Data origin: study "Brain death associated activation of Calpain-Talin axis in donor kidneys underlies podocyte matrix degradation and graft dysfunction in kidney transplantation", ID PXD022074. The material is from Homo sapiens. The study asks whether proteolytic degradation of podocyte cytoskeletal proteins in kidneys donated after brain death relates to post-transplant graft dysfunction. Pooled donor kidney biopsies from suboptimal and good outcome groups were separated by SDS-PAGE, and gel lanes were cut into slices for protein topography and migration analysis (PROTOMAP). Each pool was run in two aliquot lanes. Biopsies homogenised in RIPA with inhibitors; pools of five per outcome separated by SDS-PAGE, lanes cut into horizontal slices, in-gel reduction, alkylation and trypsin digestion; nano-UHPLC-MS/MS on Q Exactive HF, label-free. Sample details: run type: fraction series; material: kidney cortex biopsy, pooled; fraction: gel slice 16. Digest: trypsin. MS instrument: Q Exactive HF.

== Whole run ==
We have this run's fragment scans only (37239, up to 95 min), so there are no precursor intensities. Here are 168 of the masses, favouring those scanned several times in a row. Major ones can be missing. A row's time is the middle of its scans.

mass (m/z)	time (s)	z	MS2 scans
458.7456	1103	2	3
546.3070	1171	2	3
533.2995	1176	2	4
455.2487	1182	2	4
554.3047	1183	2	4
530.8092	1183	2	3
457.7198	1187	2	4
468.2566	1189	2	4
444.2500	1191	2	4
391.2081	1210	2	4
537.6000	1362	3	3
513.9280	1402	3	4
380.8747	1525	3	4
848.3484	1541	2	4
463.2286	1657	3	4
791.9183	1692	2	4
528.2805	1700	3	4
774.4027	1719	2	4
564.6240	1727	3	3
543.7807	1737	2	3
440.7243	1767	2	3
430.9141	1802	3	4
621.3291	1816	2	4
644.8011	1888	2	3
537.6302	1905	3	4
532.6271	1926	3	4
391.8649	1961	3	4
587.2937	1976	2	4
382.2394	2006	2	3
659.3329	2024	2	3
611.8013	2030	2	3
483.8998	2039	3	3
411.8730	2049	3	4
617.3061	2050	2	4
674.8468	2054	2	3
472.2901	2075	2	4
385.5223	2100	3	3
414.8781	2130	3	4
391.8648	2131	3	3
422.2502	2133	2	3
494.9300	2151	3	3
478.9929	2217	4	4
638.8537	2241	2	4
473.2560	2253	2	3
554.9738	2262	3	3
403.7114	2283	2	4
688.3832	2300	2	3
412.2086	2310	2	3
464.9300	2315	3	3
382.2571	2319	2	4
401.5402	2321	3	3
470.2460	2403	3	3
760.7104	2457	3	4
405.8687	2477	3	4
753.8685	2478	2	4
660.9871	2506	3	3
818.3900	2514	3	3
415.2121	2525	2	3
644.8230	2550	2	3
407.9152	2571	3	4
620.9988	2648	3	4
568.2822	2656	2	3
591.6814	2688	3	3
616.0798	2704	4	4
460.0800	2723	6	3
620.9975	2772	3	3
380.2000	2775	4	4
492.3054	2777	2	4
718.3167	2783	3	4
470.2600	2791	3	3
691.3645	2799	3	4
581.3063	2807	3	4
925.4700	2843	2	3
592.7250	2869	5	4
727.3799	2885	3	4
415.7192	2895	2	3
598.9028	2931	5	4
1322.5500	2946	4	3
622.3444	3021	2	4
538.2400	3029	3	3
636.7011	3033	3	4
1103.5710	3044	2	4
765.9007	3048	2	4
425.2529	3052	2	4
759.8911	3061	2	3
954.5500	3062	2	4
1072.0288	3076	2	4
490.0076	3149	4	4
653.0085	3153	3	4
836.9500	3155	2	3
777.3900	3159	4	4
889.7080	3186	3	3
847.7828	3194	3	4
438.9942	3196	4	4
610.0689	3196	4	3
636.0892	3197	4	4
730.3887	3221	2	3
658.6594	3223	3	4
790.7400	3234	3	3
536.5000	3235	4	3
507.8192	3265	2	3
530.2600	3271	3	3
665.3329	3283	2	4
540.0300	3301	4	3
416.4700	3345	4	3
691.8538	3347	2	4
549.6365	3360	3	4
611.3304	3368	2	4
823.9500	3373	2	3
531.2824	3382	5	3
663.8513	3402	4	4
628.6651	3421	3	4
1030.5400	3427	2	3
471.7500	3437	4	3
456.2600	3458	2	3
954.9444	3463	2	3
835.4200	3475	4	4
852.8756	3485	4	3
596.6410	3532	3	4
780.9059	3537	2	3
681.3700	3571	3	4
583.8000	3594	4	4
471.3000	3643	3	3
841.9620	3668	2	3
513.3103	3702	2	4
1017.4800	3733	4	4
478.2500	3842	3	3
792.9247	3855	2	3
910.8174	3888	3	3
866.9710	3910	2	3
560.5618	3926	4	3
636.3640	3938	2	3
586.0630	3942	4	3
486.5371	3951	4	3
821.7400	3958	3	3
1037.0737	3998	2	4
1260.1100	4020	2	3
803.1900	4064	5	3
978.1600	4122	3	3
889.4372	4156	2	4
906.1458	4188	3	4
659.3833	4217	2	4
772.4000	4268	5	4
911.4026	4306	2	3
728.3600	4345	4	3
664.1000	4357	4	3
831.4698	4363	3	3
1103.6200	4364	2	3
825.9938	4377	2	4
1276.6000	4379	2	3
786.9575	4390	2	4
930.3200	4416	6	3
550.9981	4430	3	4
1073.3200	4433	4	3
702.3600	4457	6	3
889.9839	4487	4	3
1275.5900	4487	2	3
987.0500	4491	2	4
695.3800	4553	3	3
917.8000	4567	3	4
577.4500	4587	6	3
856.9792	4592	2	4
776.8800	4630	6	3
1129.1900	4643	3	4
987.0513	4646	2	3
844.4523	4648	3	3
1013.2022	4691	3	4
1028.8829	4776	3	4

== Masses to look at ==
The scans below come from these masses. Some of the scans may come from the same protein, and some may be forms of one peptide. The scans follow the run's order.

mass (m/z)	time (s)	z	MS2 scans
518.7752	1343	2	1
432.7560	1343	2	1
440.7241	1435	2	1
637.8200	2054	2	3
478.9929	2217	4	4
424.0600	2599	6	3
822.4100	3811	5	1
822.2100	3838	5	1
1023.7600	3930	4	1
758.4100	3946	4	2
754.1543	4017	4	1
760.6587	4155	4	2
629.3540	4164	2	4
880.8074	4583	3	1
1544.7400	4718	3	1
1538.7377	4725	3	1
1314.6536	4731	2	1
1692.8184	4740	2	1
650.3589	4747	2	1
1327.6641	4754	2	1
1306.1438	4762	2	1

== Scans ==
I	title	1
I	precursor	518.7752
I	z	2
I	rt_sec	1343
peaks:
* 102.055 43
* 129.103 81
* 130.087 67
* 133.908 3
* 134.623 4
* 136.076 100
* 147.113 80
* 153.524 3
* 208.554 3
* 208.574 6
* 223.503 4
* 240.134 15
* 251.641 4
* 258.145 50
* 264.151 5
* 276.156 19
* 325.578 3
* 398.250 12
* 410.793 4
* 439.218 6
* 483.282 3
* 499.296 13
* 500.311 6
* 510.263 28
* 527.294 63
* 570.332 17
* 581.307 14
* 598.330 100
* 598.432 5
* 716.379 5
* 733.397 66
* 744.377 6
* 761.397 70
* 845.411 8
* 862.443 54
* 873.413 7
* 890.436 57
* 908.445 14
Fragment annotation: y1 +K (147.113), y2 +E (276.156), y3 +Y (439.218), y4 +A (510.263), b3 +RIQ (398.250), b4 +E (527.294), b4^2+ (264.151), b5 +A (598.330), b6 +Y (761.397), b7 +E (890.436), y1-H2O (129.103), y1-NH3 (130.087), y2-H2O (258.145), b5-NH3 (581.307), b6-NH3 (744.377), b7-NH3 (873.413), a4 (499.296), a5 (570.332), a6 (733.397), a7 (862.443), imm. E (102.055), imm. Y (136.076)
Matches:
1. RIQEAYEK [99%]

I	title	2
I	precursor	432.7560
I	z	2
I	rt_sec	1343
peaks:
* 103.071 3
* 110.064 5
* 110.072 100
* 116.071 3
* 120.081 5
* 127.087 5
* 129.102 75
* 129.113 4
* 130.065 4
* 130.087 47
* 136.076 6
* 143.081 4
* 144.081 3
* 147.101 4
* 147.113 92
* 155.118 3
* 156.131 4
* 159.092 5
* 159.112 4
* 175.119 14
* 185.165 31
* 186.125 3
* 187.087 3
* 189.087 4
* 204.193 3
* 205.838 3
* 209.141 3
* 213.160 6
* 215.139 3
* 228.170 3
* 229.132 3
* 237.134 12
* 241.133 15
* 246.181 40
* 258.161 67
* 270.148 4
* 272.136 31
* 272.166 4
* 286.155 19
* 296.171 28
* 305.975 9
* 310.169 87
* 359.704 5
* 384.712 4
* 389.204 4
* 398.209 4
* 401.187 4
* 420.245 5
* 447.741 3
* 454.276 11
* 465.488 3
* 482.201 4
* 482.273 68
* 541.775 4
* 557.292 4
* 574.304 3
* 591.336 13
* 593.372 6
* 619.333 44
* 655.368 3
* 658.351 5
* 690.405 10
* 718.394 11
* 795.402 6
Fragment annotation: y1 +K (147.113), y2 +V (246.181), y5 +PLH (593.372), b2 +RD (272.136), b4 +PL (482.273), b5 +H (619.333), b5^2+ (310.169), b6 +V (718.394), b6^2+ (359.704), y1-H2O (129.102), y1-NH3 (130.087), y2-H2O (228.170), a1 (129.113), a4 (454.276), a5 (591.336), a6 (690.405), int. HV-CO (209.141), int. HV (237.134), imm. H (110.072)
Matches:
1. RDPLHVK [70%]

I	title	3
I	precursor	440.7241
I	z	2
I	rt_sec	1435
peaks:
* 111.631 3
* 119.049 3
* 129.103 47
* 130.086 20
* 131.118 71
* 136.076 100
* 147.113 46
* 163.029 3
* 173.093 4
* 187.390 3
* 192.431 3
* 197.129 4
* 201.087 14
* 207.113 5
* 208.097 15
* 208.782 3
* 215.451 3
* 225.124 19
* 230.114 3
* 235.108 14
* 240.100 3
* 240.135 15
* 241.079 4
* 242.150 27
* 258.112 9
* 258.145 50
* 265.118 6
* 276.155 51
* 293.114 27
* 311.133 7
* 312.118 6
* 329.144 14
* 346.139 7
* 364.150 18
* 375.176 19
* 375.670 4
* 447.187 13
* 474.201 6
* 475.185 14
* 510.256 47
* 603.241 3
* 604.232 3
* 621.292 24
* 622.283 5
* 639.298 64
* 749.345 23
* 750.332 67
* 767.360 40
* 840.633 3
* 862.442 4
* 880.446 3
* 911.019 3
Compared with scan 1, this peptide measures about 156.10 Da lighter. Recurring here: scan 1's y1, y2 and y4. Moved by the same mass: that scan's b3 to 242.150 (b2 here).
Fragment annotation: y1 +K (147.113), y2 +E (276.155), y4 +AY (510.256), y5 +E (639.298), y6 +Q (767.360), b2 +IQ (242.150), y1-H2O (129.103), y1-NH3 (130.086), y2-H2O (258.145), y5-H2O (621.292), y6-H2O (749.345), y6-NH3 (750.332), y6-H2O^2+ (375.176), y6-NH3^2+ (375.670), b2-NH3 (225.124), parent (880.446), int. EA-CO (173.093), int. EA (201.087), int. AY-CO (207.113), int. AY (235.108), int. YE-CO (265.118), int. YE (293.114), int. QEA-H2O (311.133), int. QEA (329.144), int. EAY-H2O (346.139), int. EAY (364.150), imm. Y (136.076)
Matches:
1. IQEAYEK [99%]

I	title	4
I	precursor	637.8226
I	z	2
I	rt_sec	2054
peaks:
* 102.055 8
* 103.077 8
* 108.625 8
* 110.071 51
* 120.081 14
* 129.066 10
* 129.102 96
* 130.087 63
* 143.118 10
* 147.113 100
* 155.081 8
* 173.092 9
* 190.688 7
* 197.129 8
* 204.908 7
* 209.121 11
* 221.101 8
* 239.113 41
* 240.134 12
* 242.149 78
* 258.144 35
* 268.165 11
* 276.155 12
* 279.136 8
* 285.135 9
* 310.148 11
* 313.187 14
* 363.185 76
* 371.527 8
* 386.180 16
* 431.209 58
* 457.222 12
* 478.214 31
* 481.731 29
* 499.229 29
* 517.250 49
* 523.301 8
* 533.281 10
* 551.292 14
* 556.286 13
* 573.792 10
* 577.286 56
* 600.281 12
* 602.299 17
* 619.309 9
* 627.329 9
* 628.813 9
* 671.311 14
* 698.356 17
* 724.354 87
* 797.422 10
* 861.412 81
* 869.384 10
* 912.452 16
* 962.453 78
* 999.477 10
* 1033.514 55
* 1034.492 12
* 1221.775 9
Fragment annotation: y1 +K (147.113), y2 +E (276.155), y3 +S (363.185), y4 +D (478.214), y5 +V (577.286), y6 +F (724.354), y7 +H (861.412), y7^2+ (431.209), y8 +T (962.453), y8^2+ (481.731), y9 +A (1033.514), y9^2+ (517.250), y10^2+ +I (573.792), y11^2+ +G (602.299), b2 +AG (129.066), b3 +I (242.149), b4 +A (313.187), b6 +TH (551.292), b7 +F (698.356), b8 +V (797.422), b9 +D (912.452), b10 +S (999.477), y1-H2O (129.102), y1-NH3 (130.087), y2-H2O (258.144), b6-H2O (533.281), a6 (523.301), parent-H2O^2+ (628.813), int. AT-H2O (155.081), int. AT (173.092), int. TH-H2O (221.101), int. TH (239.113), int. HF (285.135), int. ATH (310.148), int. THF (386.180), int. HFVD (499.229), imm. E (102.055), imm. H (110.071), imm. F (120.081)
Matches:
1. AGIATHFVDSEK [99%]

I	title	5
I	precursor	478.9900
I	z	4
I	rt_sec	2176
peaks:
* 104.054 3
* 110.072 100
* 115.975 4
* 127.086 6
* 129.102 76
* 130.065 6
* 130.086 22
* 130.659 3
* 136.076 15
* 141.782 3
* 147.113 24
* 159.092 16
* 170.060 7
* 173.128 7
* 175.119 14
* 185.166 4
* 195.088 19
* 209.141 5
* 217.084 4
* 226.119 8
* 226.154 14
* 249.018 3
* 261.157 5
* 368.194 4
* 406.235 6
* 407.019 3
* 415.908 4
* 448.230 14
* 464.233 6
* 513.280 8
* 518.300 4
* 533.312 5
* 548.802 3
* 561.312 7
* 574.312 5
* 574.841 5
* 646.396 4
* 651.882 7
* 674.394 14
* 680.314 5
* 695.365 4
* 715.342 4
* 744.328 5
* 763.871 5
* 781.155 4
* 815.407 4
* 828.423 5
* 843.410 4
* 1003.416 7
Fragment annotation: y1 +K (147.113), y4 +TTD (464.233), y6 +TD (680.314), y9 +DAH (1003.416), b2 +HG (195.088), b5 +PVG (448.230), b6 +L (561.312), b7 +L (674.394), b8^2+ +H (406.235), b10^2+ +VD (513.280), b11^2+ +A (548.802), y1-H2O (129.102), y1-NH3 (130.086), int. TD (217.084), imm. H (110.072)
Matches:
1. HGPVGLLHVDAHTDTTDK [90%]

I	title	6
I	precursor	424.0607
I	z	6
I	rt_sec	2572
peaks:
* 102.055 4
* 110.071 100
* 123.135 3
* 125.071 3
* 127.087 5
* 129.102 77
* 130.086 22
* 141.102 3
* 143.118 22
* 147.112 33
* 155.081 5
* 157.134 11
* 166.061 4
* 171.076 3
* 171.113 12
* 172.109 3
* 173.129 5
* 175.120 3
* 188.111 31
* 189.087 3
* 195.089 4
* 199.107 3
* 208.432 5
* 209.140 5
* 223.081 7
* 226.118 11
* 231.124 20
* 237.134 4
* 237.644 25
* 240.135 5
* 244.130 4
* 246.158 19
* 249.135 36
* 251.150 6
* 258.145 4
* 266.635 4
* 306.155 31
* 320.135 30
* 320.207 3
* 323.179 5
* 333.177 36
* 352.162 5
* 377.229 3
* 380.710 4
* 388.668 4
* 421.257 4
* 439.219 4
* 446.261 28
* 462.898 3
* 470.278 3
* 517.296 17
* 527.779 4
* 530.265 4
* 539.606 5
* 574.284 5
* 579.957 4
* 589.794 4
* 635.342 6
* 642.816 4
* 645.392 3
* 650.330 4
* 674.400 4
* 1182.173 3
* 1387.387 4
Fragment annotation: y1 +K (147.112), y3 +GE (333.177), y4 +L (446.261), y5 +A (517.296), y6 +K (645.392), y7^2+ +D (380.710), y11^2+ (589.794), y12^3+ +H (439.219), y13^3+ +A (462.898), y16^3+ +HVD (579.957), b3 +KHG (323.179), b9^2+ (470.278), y1-H2O (129.102), y1-NH3 (130.086), y2-H2O (258.145), y10-H2O^2+ (530.265), b2-NH3 (249.135), b2-NH3^2+ (125.071), b3-NH3 (306.155), b5-H2O^2+ (251.150), int. GP-CO (127.087), int. GL-CO (143.118), int. GP (155.081), int. GL (171.113), int. HG (195.089), int. HV-CO (209.140), int. HV (237.134), int. DK (244.130), int. HVD (352.162), int. GLLH (421.257), imm. E (102.055), imm. H (110.071)
Matches:
1. KHGPVGLLHVDAHTDTTDKALGEK [99%]

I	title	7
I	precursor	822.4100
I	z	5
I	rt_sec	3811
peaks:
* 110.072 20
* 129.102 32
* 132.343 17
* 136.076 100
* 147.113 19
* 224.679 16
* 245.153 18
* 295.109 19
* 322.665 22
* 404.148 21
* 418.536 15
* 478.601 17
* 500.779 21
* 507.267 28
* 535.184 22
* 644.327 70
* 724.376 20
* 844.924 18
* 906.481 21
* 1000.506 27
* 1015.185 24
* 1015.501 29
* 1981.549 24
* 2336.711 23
Fragment annotation: y4 (507.267), y5 +H (644.327), y5^2+ (322.665), y9^2+ (500.779), y17^2+ (844.924), b3-H2O (404.148), b4-H2O (535.184), int. YM (295.109), imm. H (110.072), imm. Y (136.076)
Matches:
1. EEYMLNNAVGSC(cam)QKPYVALIHGITM(ox)GGGVGLSVHGQFR selected as M+2 [45%]
2. EEYMLN(deam)NAVGSC(cam)QKPYVALIHGITM(ox)GGGVGLSVHGQFR selected as M+1 [5%]
3. EEYMLNN(deam)AVGSC(cam)QKPYVALIHGITM(ox)GGGVGLSVHGQFR selected as M+1 [5%]
The 1 Da shift has two readings: isotope or deamidation.

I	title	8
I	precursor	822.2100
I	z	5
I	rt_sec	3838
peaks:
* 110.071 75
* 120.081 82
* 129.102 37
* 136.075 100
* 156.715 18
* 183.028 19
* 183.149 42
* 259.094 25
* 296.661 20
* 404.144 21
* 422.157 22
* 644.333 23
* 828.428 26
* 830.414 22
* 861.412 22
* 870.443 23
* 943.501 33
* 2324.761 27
Fragment annotation: y5 (644.333), y7 +SV (830.414), y8 +L (943.501), b2 +EE (259.094), b3 +Y (422.157), b3-H2O (404.144), imm. H (110.071), imm. F (120.081), imm. Y (136.075)
Matches:
1. EEYMLNNAVGSC(cam)QKPYVALIHGITM(ox)GGGVGLSVHGQFR selected as M+1 [45%]
2. EEYM(ox)LNNAVGSC(cam)QKPYVALIHGITMGGGVGLSVHGQFR selected as M+1 [10%]
Localization is not certain.

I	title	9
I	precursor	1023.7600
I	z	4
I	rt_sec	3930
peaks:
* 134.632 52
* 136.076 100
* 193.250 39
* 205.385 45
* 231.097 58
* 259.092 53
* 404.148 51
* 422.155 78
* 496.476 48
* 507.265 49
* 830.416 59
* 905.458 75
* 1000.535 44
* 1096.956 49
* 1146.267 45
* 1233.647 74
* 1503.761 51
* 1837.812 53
Fragment annotation: y4 (507.265), y7 +SVH (830.416), y9 +GL (1000.535), y18^2+ (905.458), y24^2+ (1233.647), b2 +EE (259.092), b3 +Y (422.155), b3-H2O (404.148), a2 (231.097), imm. Y (136.076)
Matches:
1. EEYMLNNAVGSC(cam)QKPYVALIHGITMGGGVGLSVHGQFR selected as M+2 [40%]
2. EEYMLNN(deam)AVGSC(cam)QKPYVALIHGITMGGGVGLSVHGQFR selected as M+1 [10%]
3. EEYMLN(deam)NAVGSC(cam)QKPYVALIHGITMGGGVGLSVHGQFR selected as M+1 [5%]
The 1 Da shift has two readings: isotope or deamidation.

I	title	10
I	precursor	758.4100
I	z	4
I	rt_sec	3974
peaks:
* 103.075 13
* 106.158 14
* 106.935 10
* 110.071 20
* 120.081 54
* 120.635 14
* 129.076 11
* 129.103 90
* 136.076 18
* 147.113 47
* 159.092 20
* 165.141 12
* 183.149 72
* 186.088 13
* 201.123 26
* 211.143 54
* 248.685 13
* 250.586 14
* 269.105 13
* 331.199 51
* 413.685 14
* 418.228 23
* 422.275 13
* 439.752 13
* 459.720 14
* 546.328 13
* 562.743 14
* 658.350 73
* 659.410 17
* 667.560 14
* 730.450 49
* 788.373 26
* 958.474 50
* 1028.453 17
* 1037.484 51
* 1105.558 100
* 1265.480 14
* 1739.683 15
Fragment annotation: y1 +K (147.113), y3 +PS (331.199), y4 +S (418.228), y5 +K (546.328), y6 +L (659.410), y7 +A (730.450), y8^2+ +L (422.275), b19^2+ (1037.484), y1-H2O (129.103), imm. H (110.071), imm. F (120.081)
Matches:
1. AGIATHFVDSEKLAM(ox)LEEDLLALKSPSK selected as M+1 [90%]

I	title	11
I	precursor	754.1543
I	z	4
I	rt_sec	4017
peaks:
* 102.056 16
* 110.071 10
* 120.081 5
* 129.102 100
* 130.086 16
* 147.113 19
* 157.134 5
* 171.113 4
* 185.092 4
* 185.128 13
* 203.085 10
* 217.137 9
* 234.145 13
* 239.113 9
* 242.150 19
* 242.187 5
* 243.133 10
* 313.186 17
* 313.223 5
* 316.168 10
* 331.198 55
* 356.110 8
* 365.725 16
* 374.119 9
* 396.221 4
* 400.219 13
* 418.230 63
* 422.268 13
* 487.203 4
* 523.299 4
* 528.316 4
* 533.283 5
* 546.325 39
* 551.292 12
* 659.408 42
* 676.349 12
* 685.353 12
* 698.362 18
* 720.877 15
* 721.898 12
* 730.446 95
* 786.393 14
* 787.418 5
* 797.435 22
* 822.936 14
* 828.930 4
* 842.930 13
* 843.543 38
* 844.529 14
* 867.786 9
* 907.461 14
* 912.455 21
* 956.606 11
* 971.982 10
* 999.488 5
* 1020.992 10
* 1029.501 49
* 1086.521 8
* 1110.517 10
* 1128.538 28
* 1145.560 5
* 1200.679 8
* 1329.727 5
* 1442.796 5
Against scan 4, the neutral mass is about 1738.96 Da heavier. Recurring here: that scan's b3, b4, b6, b7, b8, b9, b10 and y1.
Fragment annotation: y1 +K (147.113), y2 +S (234.145), y3 +P (331.198), y4 +S (418.230), y5 +K (546.325), y6 +L (659.408), y7 +A (730.446), y7^2+ (365.725), y8^2+ +L (422.268), y9 +L (956.606), y11 +ED (1200.679), y12 +E (1329.727), y13 +L (1442.796), b3 +AGI (242.150), b4 +A (313.186), b6 +TH (551.292), b7 +F (698.362), b8 +V (797.435), b9 +D (912.455), b10 +S (999.488), b11 +E (1128.538), b13^2+ +KL (685.353), b14^2+ +A (720.877), b15^2+ +M (786.393), b16^2+ +L (842.930), b17^2+ +E (907.461), b18^2+ +E (971.982), b19^2+ +D (1029.501), y1-H2O (129.102), y1-NH3 (130.086), y4-H2O (400.219), y5-H2O (528.316), b5-H2O (396.221), b6-H2O (533.283), b11-H2O (1110.517), b13-H2O^2+ (676.349), b19-NH3^2+ (1020.992), a6 (523.299), int. IA-CO (157.134), int. GI (171.113), int. SP (185.092), int. IA (185.128), int. AM (203.085), int. TH (239.113), int. KL (242.187), int. LE (243.133), int. KLA (313.223), int. LAM (316.168), int. EED-H2O (356.110), int. EED (374.119), int. LEED (487.203), imm. E (102.056), imm. H (110.071), imm. F (120.081)
Matches:
1. AGIATHFVDSEKLAMLEEDLLALKSPSK [99%]

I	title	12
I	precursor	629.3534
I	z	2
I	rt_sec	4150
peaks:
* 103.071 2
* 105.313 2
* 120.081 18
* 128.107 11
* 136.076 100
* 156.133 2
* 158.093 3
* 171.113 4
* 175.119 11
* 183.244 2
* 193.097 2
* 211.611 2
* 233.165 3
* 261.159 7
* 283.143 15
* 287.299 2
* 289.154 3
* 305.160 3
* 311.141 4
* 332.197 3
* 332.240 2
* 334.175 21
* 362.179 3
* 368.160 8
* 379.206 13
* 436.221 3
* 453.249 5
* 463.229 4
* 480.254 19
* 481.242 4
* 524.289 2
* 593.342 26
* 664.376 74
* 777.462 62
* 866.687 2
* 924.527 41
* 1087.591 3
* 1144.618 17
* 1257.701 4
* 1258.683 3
Fragment annotation: y1 +R (175.119), y3 +GF (379.206), y4 +T (480.254), y5 +L (593.342), y6 +A (664.376), y7 +L (777.462), y8 +F (924.527), y9 +Y (1087.591), y10 +G (1144.618), b2 +LG (171.113), b3 +Y (334.175), b4 +F (481.242), y1-NH3 (158.093), y2-NH3 (305.160), y3-NH3 (362.179), b4-H2O (463.229), a4 (453.249), parent (1257.701), int. FL-CO (233.165), int. FL (261.159), int. YF-CO (283.143), int. YF (311.141), int. FLA (332.197), int. GYF (368.160), imm. F (120.081), imm. Y (136.076)
Matches:
1. LGYFLALTGFR [99%]

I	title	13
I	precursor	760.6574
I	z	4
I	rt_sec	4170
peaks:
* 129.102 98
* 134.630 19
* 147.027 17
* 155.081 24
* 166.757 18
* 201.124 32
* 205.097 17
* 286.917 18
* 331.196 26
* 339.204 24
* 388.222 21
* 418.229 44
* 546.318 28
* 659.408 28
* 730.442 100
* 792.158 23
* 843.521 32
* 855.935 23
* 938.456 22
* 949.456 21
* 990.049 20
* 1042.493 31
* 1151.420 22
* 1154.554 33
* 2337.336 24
Fragment annotation: y3 +PSK (331.196), y4 +S (418.229), y5 +K (546.318), y6 +L (659.408), y7 +A (730.442), y8 +L (843.521), b2 +(+26)-AG (155.081), b4 +IA (339.204), b9 (938.456), b11 +SE (1154.554), b16^2+ (855.935), b19^2+ +EED (1042.493), y1-H2O (129.102)
Matches:
1. (+26)-AGIATHFVDSEKLAMLEEDLLALKSPSK [35%]

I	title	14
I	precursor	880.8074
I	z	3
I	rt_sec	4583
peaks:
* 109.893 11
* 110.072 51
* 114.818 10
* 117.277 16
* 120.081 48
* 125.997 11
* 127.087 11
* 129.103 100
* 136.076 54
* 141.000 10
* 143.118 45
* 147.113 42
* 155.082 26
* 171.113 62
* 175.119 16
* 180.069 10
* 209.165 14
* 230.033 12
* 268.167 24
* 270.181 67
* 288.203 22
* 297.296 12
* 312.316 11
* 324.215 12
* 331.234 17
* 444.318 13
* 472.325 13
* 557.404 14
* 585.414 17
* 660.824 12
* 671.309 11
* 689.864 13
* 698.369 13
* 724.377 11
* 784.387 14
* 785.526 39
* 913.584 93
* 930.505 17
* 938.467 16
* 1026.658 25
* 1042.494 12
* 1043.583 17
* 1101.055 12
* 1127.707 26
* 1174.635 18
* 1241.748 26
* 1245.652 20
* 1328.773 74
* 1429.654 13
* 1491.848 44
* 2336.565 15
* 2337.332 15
Fragment annotation: y1 +K (147.113), y3 +AL (331.234), y4 +L (444.318), y5 +L (557.404), y8 +EED (930.505), y9 +L (1043.583), y10 +M (1174.635), y11 +A (1245.652), b2 +(+26)-AG (155.082), b3 +I (268.167), b7 (724.377), b9 +VD (938.467), b13^2+ (698.369), b19^2+ (1042.494), y1-H2O (129.103), b13-NH3^2+ (689.864), a2 (127.087), imm. H (110.072), imm. F (120.081)
Matches:
1. (+26)-AGIATHFVDSEKLAMLEEDLLALK [70%]

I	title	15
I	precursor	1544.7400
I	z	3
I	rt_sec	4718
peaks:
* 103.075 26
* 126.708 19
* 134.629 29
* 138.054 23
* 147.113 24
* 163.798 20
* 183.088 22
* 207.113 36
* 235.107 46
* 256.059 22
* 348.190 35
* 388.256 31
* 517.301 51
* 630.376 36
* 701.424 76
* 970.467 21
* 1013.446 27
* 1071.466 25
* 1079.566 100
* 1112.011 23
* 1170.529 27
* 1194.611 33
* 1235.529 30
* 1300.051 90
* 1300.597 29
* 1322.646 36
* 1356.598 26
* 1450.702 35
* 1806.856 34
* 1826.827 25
Fragment annotation: y1 +K (147.113), y3 +QL (388.256), y4 +E (517.301), y5 +L (630.376), y6 +A (701.424), y10 (1079.566), y11 +D (1194.611), y12 +Q (1322.646), y13 +Q (1450.702), y16 +ENL (1806.856), b2 +SF (235.107), b3 +I (348.190), b17^2+ (1013.446), b21^2+ (1235.529), b22^2+ +E (1300.051), b23^2+ +I (1356.598), a2 (207.113)
Matches:
1. SFILEEHM(ox)DKINSC(cam)FSAN(deam)TVEEIIENLQQDGSSFALEQLK selected as M+1 [45%]
2. SFILEEHM(ox)DKINSC(cam)FSANTVEEIIENLQQDGSSFALEQLK selected as M+2 [30%]
3. SFILEEHM(ox)DKIN(deam)SC(cam)FSANTVEEIIENLQQDGSSFALEQLK selected as M+1 [10%]
The 1 Da shift has two readings: isotope or deamidation.

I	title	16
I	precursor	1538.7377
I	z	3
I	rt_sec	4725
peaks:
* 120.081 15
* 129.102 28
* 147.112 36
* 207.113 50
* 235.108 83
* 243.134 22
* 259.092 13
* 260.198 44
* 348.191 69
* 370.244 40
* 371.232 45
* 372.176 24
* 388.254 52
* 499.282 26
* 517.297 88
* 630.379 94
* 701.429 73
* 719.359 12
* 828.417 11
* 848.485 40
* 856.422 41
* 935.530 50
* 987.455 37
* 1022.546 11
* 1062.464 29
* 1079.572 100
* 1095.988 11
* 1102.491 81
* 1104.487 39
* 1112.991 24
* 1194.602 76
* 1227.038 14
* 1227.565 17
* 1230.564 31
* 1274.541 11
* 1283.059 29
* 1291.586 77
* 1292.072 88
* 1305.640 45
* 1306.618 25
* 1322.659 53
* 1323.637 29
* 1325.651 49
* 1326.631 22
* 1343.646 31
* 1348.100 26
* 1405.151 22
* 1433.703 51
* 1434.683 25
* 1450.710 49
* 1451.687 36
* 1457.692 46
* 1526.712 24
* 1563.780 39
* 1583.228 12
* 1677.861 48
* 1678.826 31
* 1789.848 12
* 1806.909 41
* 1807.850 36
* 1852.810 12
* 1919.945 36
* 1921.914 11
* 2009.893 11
Fragment annotation: y1 +K (147.112), y2 +L (260.198), y3 +Q (388.254), y4 +E (517.297), y5 +L (630.379), y6 +A (701.429), y7 +F (848.485), y8 +S (935.530), y9 +S (1022.546), y10 +G (1079.572), y11 +D (1194.602), y12 +Q (1322.659), y13 +Q (1450.710), y14 +L (1563.780), y15 +N (1677.861), y16 +E (1806.909), y17 +I (1919.945), b2 +SF (235.108), b3 +I (348.191), b6 +LEE (719.359), b7 +H (856.422), b8 +M (987.455), b9 +D (1102.491), b10 +K (1230.564), b11 +I (1343.646), b12 +N (1457.692), b17 (2009.893), b18^2+ +N (1062.464), b19^2+ +T (1112.991), b21^2+ +VE (1227.038), b22^2+ +E (1291.586), b23^2+ +I (1348.100), y1-H2O (129.102), y3-H2O (370.244), y3-NH3 (371.232), y4-H2O (499.282), y12-NH3 (1305.640), y13-NH3 (1433.703), y16-NH3 (1789.848), b11-H2O (1325.651), b11-NH3 (1326.631), b13-H2O (1526.712), b19-NH3^2+ (1104.487), b22-NH3^2+ (1283.059), a2 (207.113), a7 (828.417), int. LE (243.134), int. EE (259.092), int. LEE (372.176), imm. F (120.081)
Matches:
1. SFILEEHMDKINSC(cam)FSANTVEEIIENLQQDGSSFALEQLK [99%]

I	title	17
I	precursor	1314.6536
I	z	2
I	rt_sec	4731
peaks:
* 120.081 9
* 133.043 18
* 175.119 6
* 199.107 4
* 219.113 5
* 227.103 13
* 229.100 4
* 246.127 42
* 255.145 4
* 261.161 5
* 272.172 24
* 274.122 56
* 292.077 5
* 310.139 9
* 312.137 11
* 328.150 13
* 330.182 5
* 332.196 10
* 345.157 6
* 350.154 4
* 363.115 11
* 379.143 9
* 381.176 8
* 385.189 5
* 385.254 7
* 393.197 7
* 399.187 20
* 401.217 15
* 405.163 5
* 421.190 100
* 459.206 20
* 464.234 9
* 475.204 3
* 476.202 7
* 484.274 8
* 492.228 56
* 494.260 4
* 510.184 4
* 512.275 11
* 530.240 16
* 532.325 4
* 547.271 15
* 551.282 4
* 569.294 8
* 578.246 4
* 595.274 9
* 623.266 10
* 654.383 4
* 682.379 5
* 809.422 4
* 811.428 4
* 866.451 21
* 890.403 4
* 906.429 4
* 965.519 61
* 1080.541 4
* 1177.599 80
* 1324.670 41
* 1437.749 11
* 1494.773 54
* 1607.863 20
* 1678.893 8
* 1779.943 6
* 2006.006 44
Fragment annotation: y1 +R (175.119), y2 +P (272.172), y3 +L (385.254), y4 +F (532.325), y7 +GGY (809.422), y8 +G (866.451), y9 +V (965.519), y10 +D (1080.541), y11 +P (1177.599), y12 +F (1324.670), y13 +L (1437.749), y14 +G (1494.773), y15 +I (1607.863), y16 +A (1678.893), y17 +T (1779.943), b2 +C(cam)L (274.122), b3 +F (421.190), b4 +A (492.228), b5 +M (623.266), y2-NH3 (255.145), a1 (133.043), a2 (246.127), a3 (393.197), a4 (464.234), a5 (595.274), int. PE-CO (199.107), int. FA (219.113), int. PE (227.103), int. MP (229.100), int. LF (261.161), int. PET-H2O (310.139), int. PET (328.150), int. LFA (332.196), int. FAM (350.154), int. PETA (399.187), int. PETAIG (569.294), imm. F (120.081)
Matches:
1. C(cam)LFAMPETAIGLFPDVGGGYFLPR [99%]

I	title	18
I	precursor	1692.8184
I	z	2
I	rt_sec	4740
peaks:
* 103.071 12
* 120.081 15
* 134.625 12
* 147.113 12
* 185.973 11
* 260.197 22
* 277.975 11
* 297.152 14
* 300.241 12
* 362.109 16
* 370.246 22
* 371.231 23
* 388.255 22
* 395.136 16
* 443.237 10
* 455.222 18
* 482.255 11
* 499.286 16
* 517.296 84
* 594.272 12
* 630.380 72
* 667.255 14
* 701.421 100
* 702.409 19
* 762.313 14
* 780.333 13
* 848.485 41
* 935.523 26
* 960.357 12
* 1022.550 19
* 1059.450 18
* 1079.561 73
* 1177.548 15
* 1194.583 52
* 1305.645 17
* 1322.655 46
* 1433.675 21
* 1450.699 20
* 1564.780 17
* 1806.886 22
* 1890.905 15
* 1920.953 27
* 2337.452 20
Against scan 16, the neutral mass is about 1229.57 Da lighter. Recurring here: scan 16's y7, y8, y9, y10, y11, y12, y13 and y16. Shifted by that mass: that scan's b17 to 780.333 (b7 here).
Fragment annotation: y1 +K (147.113), y2 +L (260.197), y3 +Q (388.255), y4 +E (517.296), y5 +L (630.380), y6 +A (701.421), y7 +F (848.485), y8 +S (935.523), y9 +S (1022.550), y10 +G (1079.561), y11 +D (1194.583), y12 +Q (1322.655), y13 +Q (1450.699), y16 +ENL (1806.886), b7 (780.333), y3-H2O (370.246), y3-NH3 (371.231), y4-H2O (499.286), y12-NH3 (1305.645), y13-NH3 (1433.675), b3-H2O (297.152), b7-H2O (762.313), int. NSC(cam) (362.109), int. SC(cam)F (395.136), imm. F (120.081)
Matches:
1. INSC(cam)FSANTVEEIIENLQQDGSSFALEQLK [99%]

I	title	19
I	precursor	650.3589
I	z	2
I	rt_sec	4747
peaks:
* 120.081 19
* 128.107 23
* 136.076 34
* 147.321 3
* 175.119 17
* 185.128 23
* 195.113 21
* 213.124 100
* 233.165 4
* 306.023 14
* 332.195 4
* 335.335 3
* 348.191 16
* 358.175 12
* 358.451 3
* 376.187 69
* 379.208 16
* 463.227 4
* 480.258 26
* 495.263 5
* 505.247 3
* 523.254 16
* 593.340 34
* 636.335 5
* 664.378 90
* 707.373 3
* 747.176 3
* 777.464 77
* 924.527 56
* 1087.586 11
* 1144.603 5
Against scan 12, this peptide measures about 42.01 Da heavier. Shared peaks include scan 12's y3, y4, y5, y6, y7, y8, y9 and y10. Moved by the same mass: that scan's b2 to 213.124, b3 to 376.187, b4 to 523.254.
Fragment annotation: y1 +R (175.119), y3 +GF (379.208), y4 +T (480.258), y5 +L (593.340), y6 +A (664.378), y7 +L (777.464), y8 +F (924.527), y9 +Y (1087.586), y10 +G (1144.603), b2 +(ac)-LG (213.124), b3 +Y (376.187), b4 +F (523.254), b5 +L (636.335), b6 +A (707.373), y4-NH3 (463.227), b2-H2O (195.113), b3-H2O (358.175), b4-H2O (505.247), a1 (128.107), a2 (185.128), a3 (348.191), a4 (495.263), int. FLA (332.195), imm. F (120.081), imm. Y (136.076)
Matches:
1. (ac)-LGYFLALTGFR [90%]

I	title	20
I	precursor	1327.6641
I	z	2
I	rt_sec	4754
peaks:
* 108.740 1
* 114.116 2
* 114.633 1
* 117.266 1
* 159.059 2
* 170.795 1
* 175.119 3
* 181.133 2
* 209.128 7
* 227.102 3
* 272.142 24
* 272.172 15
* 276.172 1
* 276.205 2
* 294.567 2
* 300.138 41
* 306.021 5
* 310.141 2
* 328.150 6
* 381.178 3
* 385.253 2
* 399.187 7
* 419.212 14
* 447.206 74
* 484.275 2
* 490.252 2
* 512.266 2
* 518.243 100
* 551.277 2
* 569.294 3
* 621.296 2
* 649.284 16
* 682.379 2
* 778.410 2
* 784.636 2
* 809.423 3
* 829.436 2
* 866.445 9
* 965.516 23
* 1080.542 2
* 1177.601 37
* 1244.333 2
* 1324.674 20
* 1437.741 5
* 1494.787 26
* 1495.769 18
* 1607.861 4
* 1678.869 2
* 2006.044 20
Against scan 17, this peptide measures about 26.02 Da heavier. Shared peaks include scan 17's y9, y10, y11, y12, y13, y14, y15 and y16. Shifted by that mass: that scan's b2 to 300.138, b3 to 447.206, b4 to 518.243, b5 to 649.284.
Fragment annotation: y1 +R (175.119), y2 +P (272.172), y3 +L (385.253), y7 (809.423), y8 +G (866.445), y9 +V (965.516), y10 +D (1080.542), y11 +P (1177.601), y12 +F (1324.674), y13 +L (1437.741), y14 +G (1494.787), y15 +I (1607.861), y16 +A (1678.869), y19 +PET (2006.044), b2 +(+26)-C(cam)L (300.138), b3 +F (447.206), b4 +A (518.243), b5 +M (649.284), a1 (159.059), a2 (272.142), a3 (419.212), a4 (490.252), int. PE (227.102), int. PET-H2O (310.141), int. PET (328.150), int. PETA (399.187), int. PETAIG (569.294)
Matches:
1. (+26)-C(cam)LFAMPETAIGLFPDVGGGYFLPR [90%]

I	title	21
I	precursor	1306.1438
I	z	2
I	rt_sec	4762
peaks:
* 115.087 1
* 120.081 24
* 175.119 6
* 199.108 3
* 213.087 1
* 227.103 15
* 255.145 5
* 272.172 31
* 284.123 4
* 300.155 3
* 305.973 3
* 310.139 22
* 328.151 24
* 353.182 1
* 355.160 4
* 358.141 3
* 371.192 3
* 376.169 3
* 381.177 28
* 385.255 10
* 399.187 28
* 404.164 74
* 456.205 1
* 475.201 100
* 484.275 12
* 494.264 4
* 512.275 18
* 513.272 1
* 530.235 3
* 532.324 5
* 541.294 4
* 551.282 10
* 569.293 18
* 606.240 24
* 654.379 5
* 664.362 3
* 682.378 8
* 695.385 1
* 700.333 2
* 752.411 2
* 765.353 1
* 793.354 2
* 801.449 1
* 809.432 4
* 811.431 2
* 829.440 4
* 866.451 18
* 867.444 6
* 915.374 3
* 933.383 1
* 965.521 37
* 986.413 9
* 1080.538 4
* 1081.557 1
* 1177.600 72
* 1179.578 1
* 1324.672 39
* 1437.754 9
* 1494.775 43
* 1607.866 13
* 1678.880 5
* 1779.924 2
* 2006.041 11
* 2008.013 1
Against scan 17, the neutral mass is about 17.02 Da lighter. Shared peaks include scan 17's y9, y10, y11, y12, y13, y14, y15 and y16. Moved by the same mass: scan 17's b3 to 404.164, b4 to 475.201, b5 to 606.240.
Fragment annotation: y1 +R (175.119), y2 +P (272.172), y3 +L (385.255), y4 +F (532.324), y5 +Y (695.385), y6 +G (752.411), y7 +G (809.432), y8 +G (866.451), y9 +V (965.521), y10 +D (1080.538), y11 +P (1177.600), y12 +F (1324.672), y13 +L (1437.754), y14 +G (1494.775), y15 +I (1607.866), y16 +A (1678.880), y19 +PET (2006.041), b3 +C(pyrocam)LF (404.164), b4 +A (475.201), b5 +M (606.240), b8 +PET (933.383), y2-NH3 (255.145), b8-H2O (915.374), b9-H2O (986.413), a3 (376.169), int. PE-CO (199.108), int. PD (213.087), int. PE (227.103), int. PET-H2O (310.139), int. PET (328.151), int. MPE (358.141), int. PETA (399.187), int. PETAI (512.275), int. PETAIG (569.293), imm. F (120.081)
Matches:
1. C(pyrocam)LFAMPETAIGLFPDVGGGYFLPR [70%]

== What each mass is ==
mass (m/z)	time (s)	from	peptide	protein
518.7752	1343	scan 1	RIQEAYEK	AGMAT
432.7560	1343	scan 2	RDPLHVK (uncertain)	RTN4IP1, if the peptide is right
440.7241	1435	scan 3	IQEAYEK	AGMAT
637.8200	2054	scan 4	AGIATHFVDSEK	HIBCH
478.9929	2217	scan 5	HGPVGLLHVDAHTDTTDK	AGMAT
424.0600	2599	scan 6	KHGPVGLLHVDAHTDTTDKALGEK	AGMAT
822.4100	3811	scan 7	EEYMLNNAVGSC(cam)QKPYVALIHGITM(ox)GGGVGLSVHGQFR selected as M+2 (only a guess)	HIBCH, if the peptide is right
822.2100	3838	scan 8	EEYMLNNAVGSC(cam)QKPYVALIHGITM(ox)GGGVGLSVHGQFR selected as M+1 (only a guess)	HIBCH, if the peptide is right
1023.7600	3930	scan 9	EEYMLNNAVGSC(cam)QKPYVALIHGITMGGGVGLSVHGQFR selected as M+2 (only a guess)	HIBCH, if the peptide is right
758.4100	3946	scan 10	AGIATHFVDSEKLAM(ox)LEEDLLALKSPSK selected as M+1	HIBCH
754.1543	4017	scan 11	AGIATHFVDSEKLAMLEEDLLALKSPSK	HIBCH
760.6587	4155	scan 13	(+26)-AGIATHFVDSEKLAMLEEDLLALKSPSK (only a guess)	HIBCH, if the peptide is right
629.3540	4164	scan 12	LGYFLALTGFR	HIBCH
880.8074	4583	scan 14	(+26)-AGIATHFVDSEKLAMLEEDLLALK (uncertain)	HIBCH, if the peptide is right
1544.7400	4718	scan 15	SFILEEHM(ox)DKINSC(cam)FSAN(deam)TVEEIIENLQQDGSSFALEQLK selected as M+1 (uncertain)	HIBCH
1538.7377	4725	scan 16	SFILEEHMDKINSC(cam)FSANTVEEIIENLQQDGSSFALEQLK	HIBCH
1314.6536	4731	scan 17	C(cam)LFAMPETAIGLFPDVGGGYFLPR	HIBCH
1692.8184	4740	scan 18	INSC(cam)FSANTVEEIIENLQQDGSSFALEQLK	HIBCH
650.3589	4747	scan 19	(ac)-LGYFLALTGFR	HIBCH
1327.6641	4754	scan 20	(+26)-C(cam)LFAMPETAIGLFPDVGGGYFLPR	HIBCH
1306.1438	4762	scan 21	C(pyrocam)LFAMPETAIGLFPDVGGGYFLPR (uncertain)	HIBCH, if the peptide is right

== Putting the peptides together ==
- Scans 1, 3, 5 and 6: 4 peptides of Guanidino acid hydrolase, mitochondrial (AGMAT, Q9BSE5). These scans cover residues 140-147 and 175-198 of its 352 residues.
- Scans 4, 10, 11, 12, 15, 16, 17, 18, 19 and 20: 6 peptides of 3-hydroxyisobutyryl-CoA hydrolase, mitochondrial (HIBCH, Q6NVY1). These scans cover residues 163-186, 191-201, 210-237 and 258-297 of its 386 residues. Scans 7, 8, 9, 13, 14 and 21 may belong here too.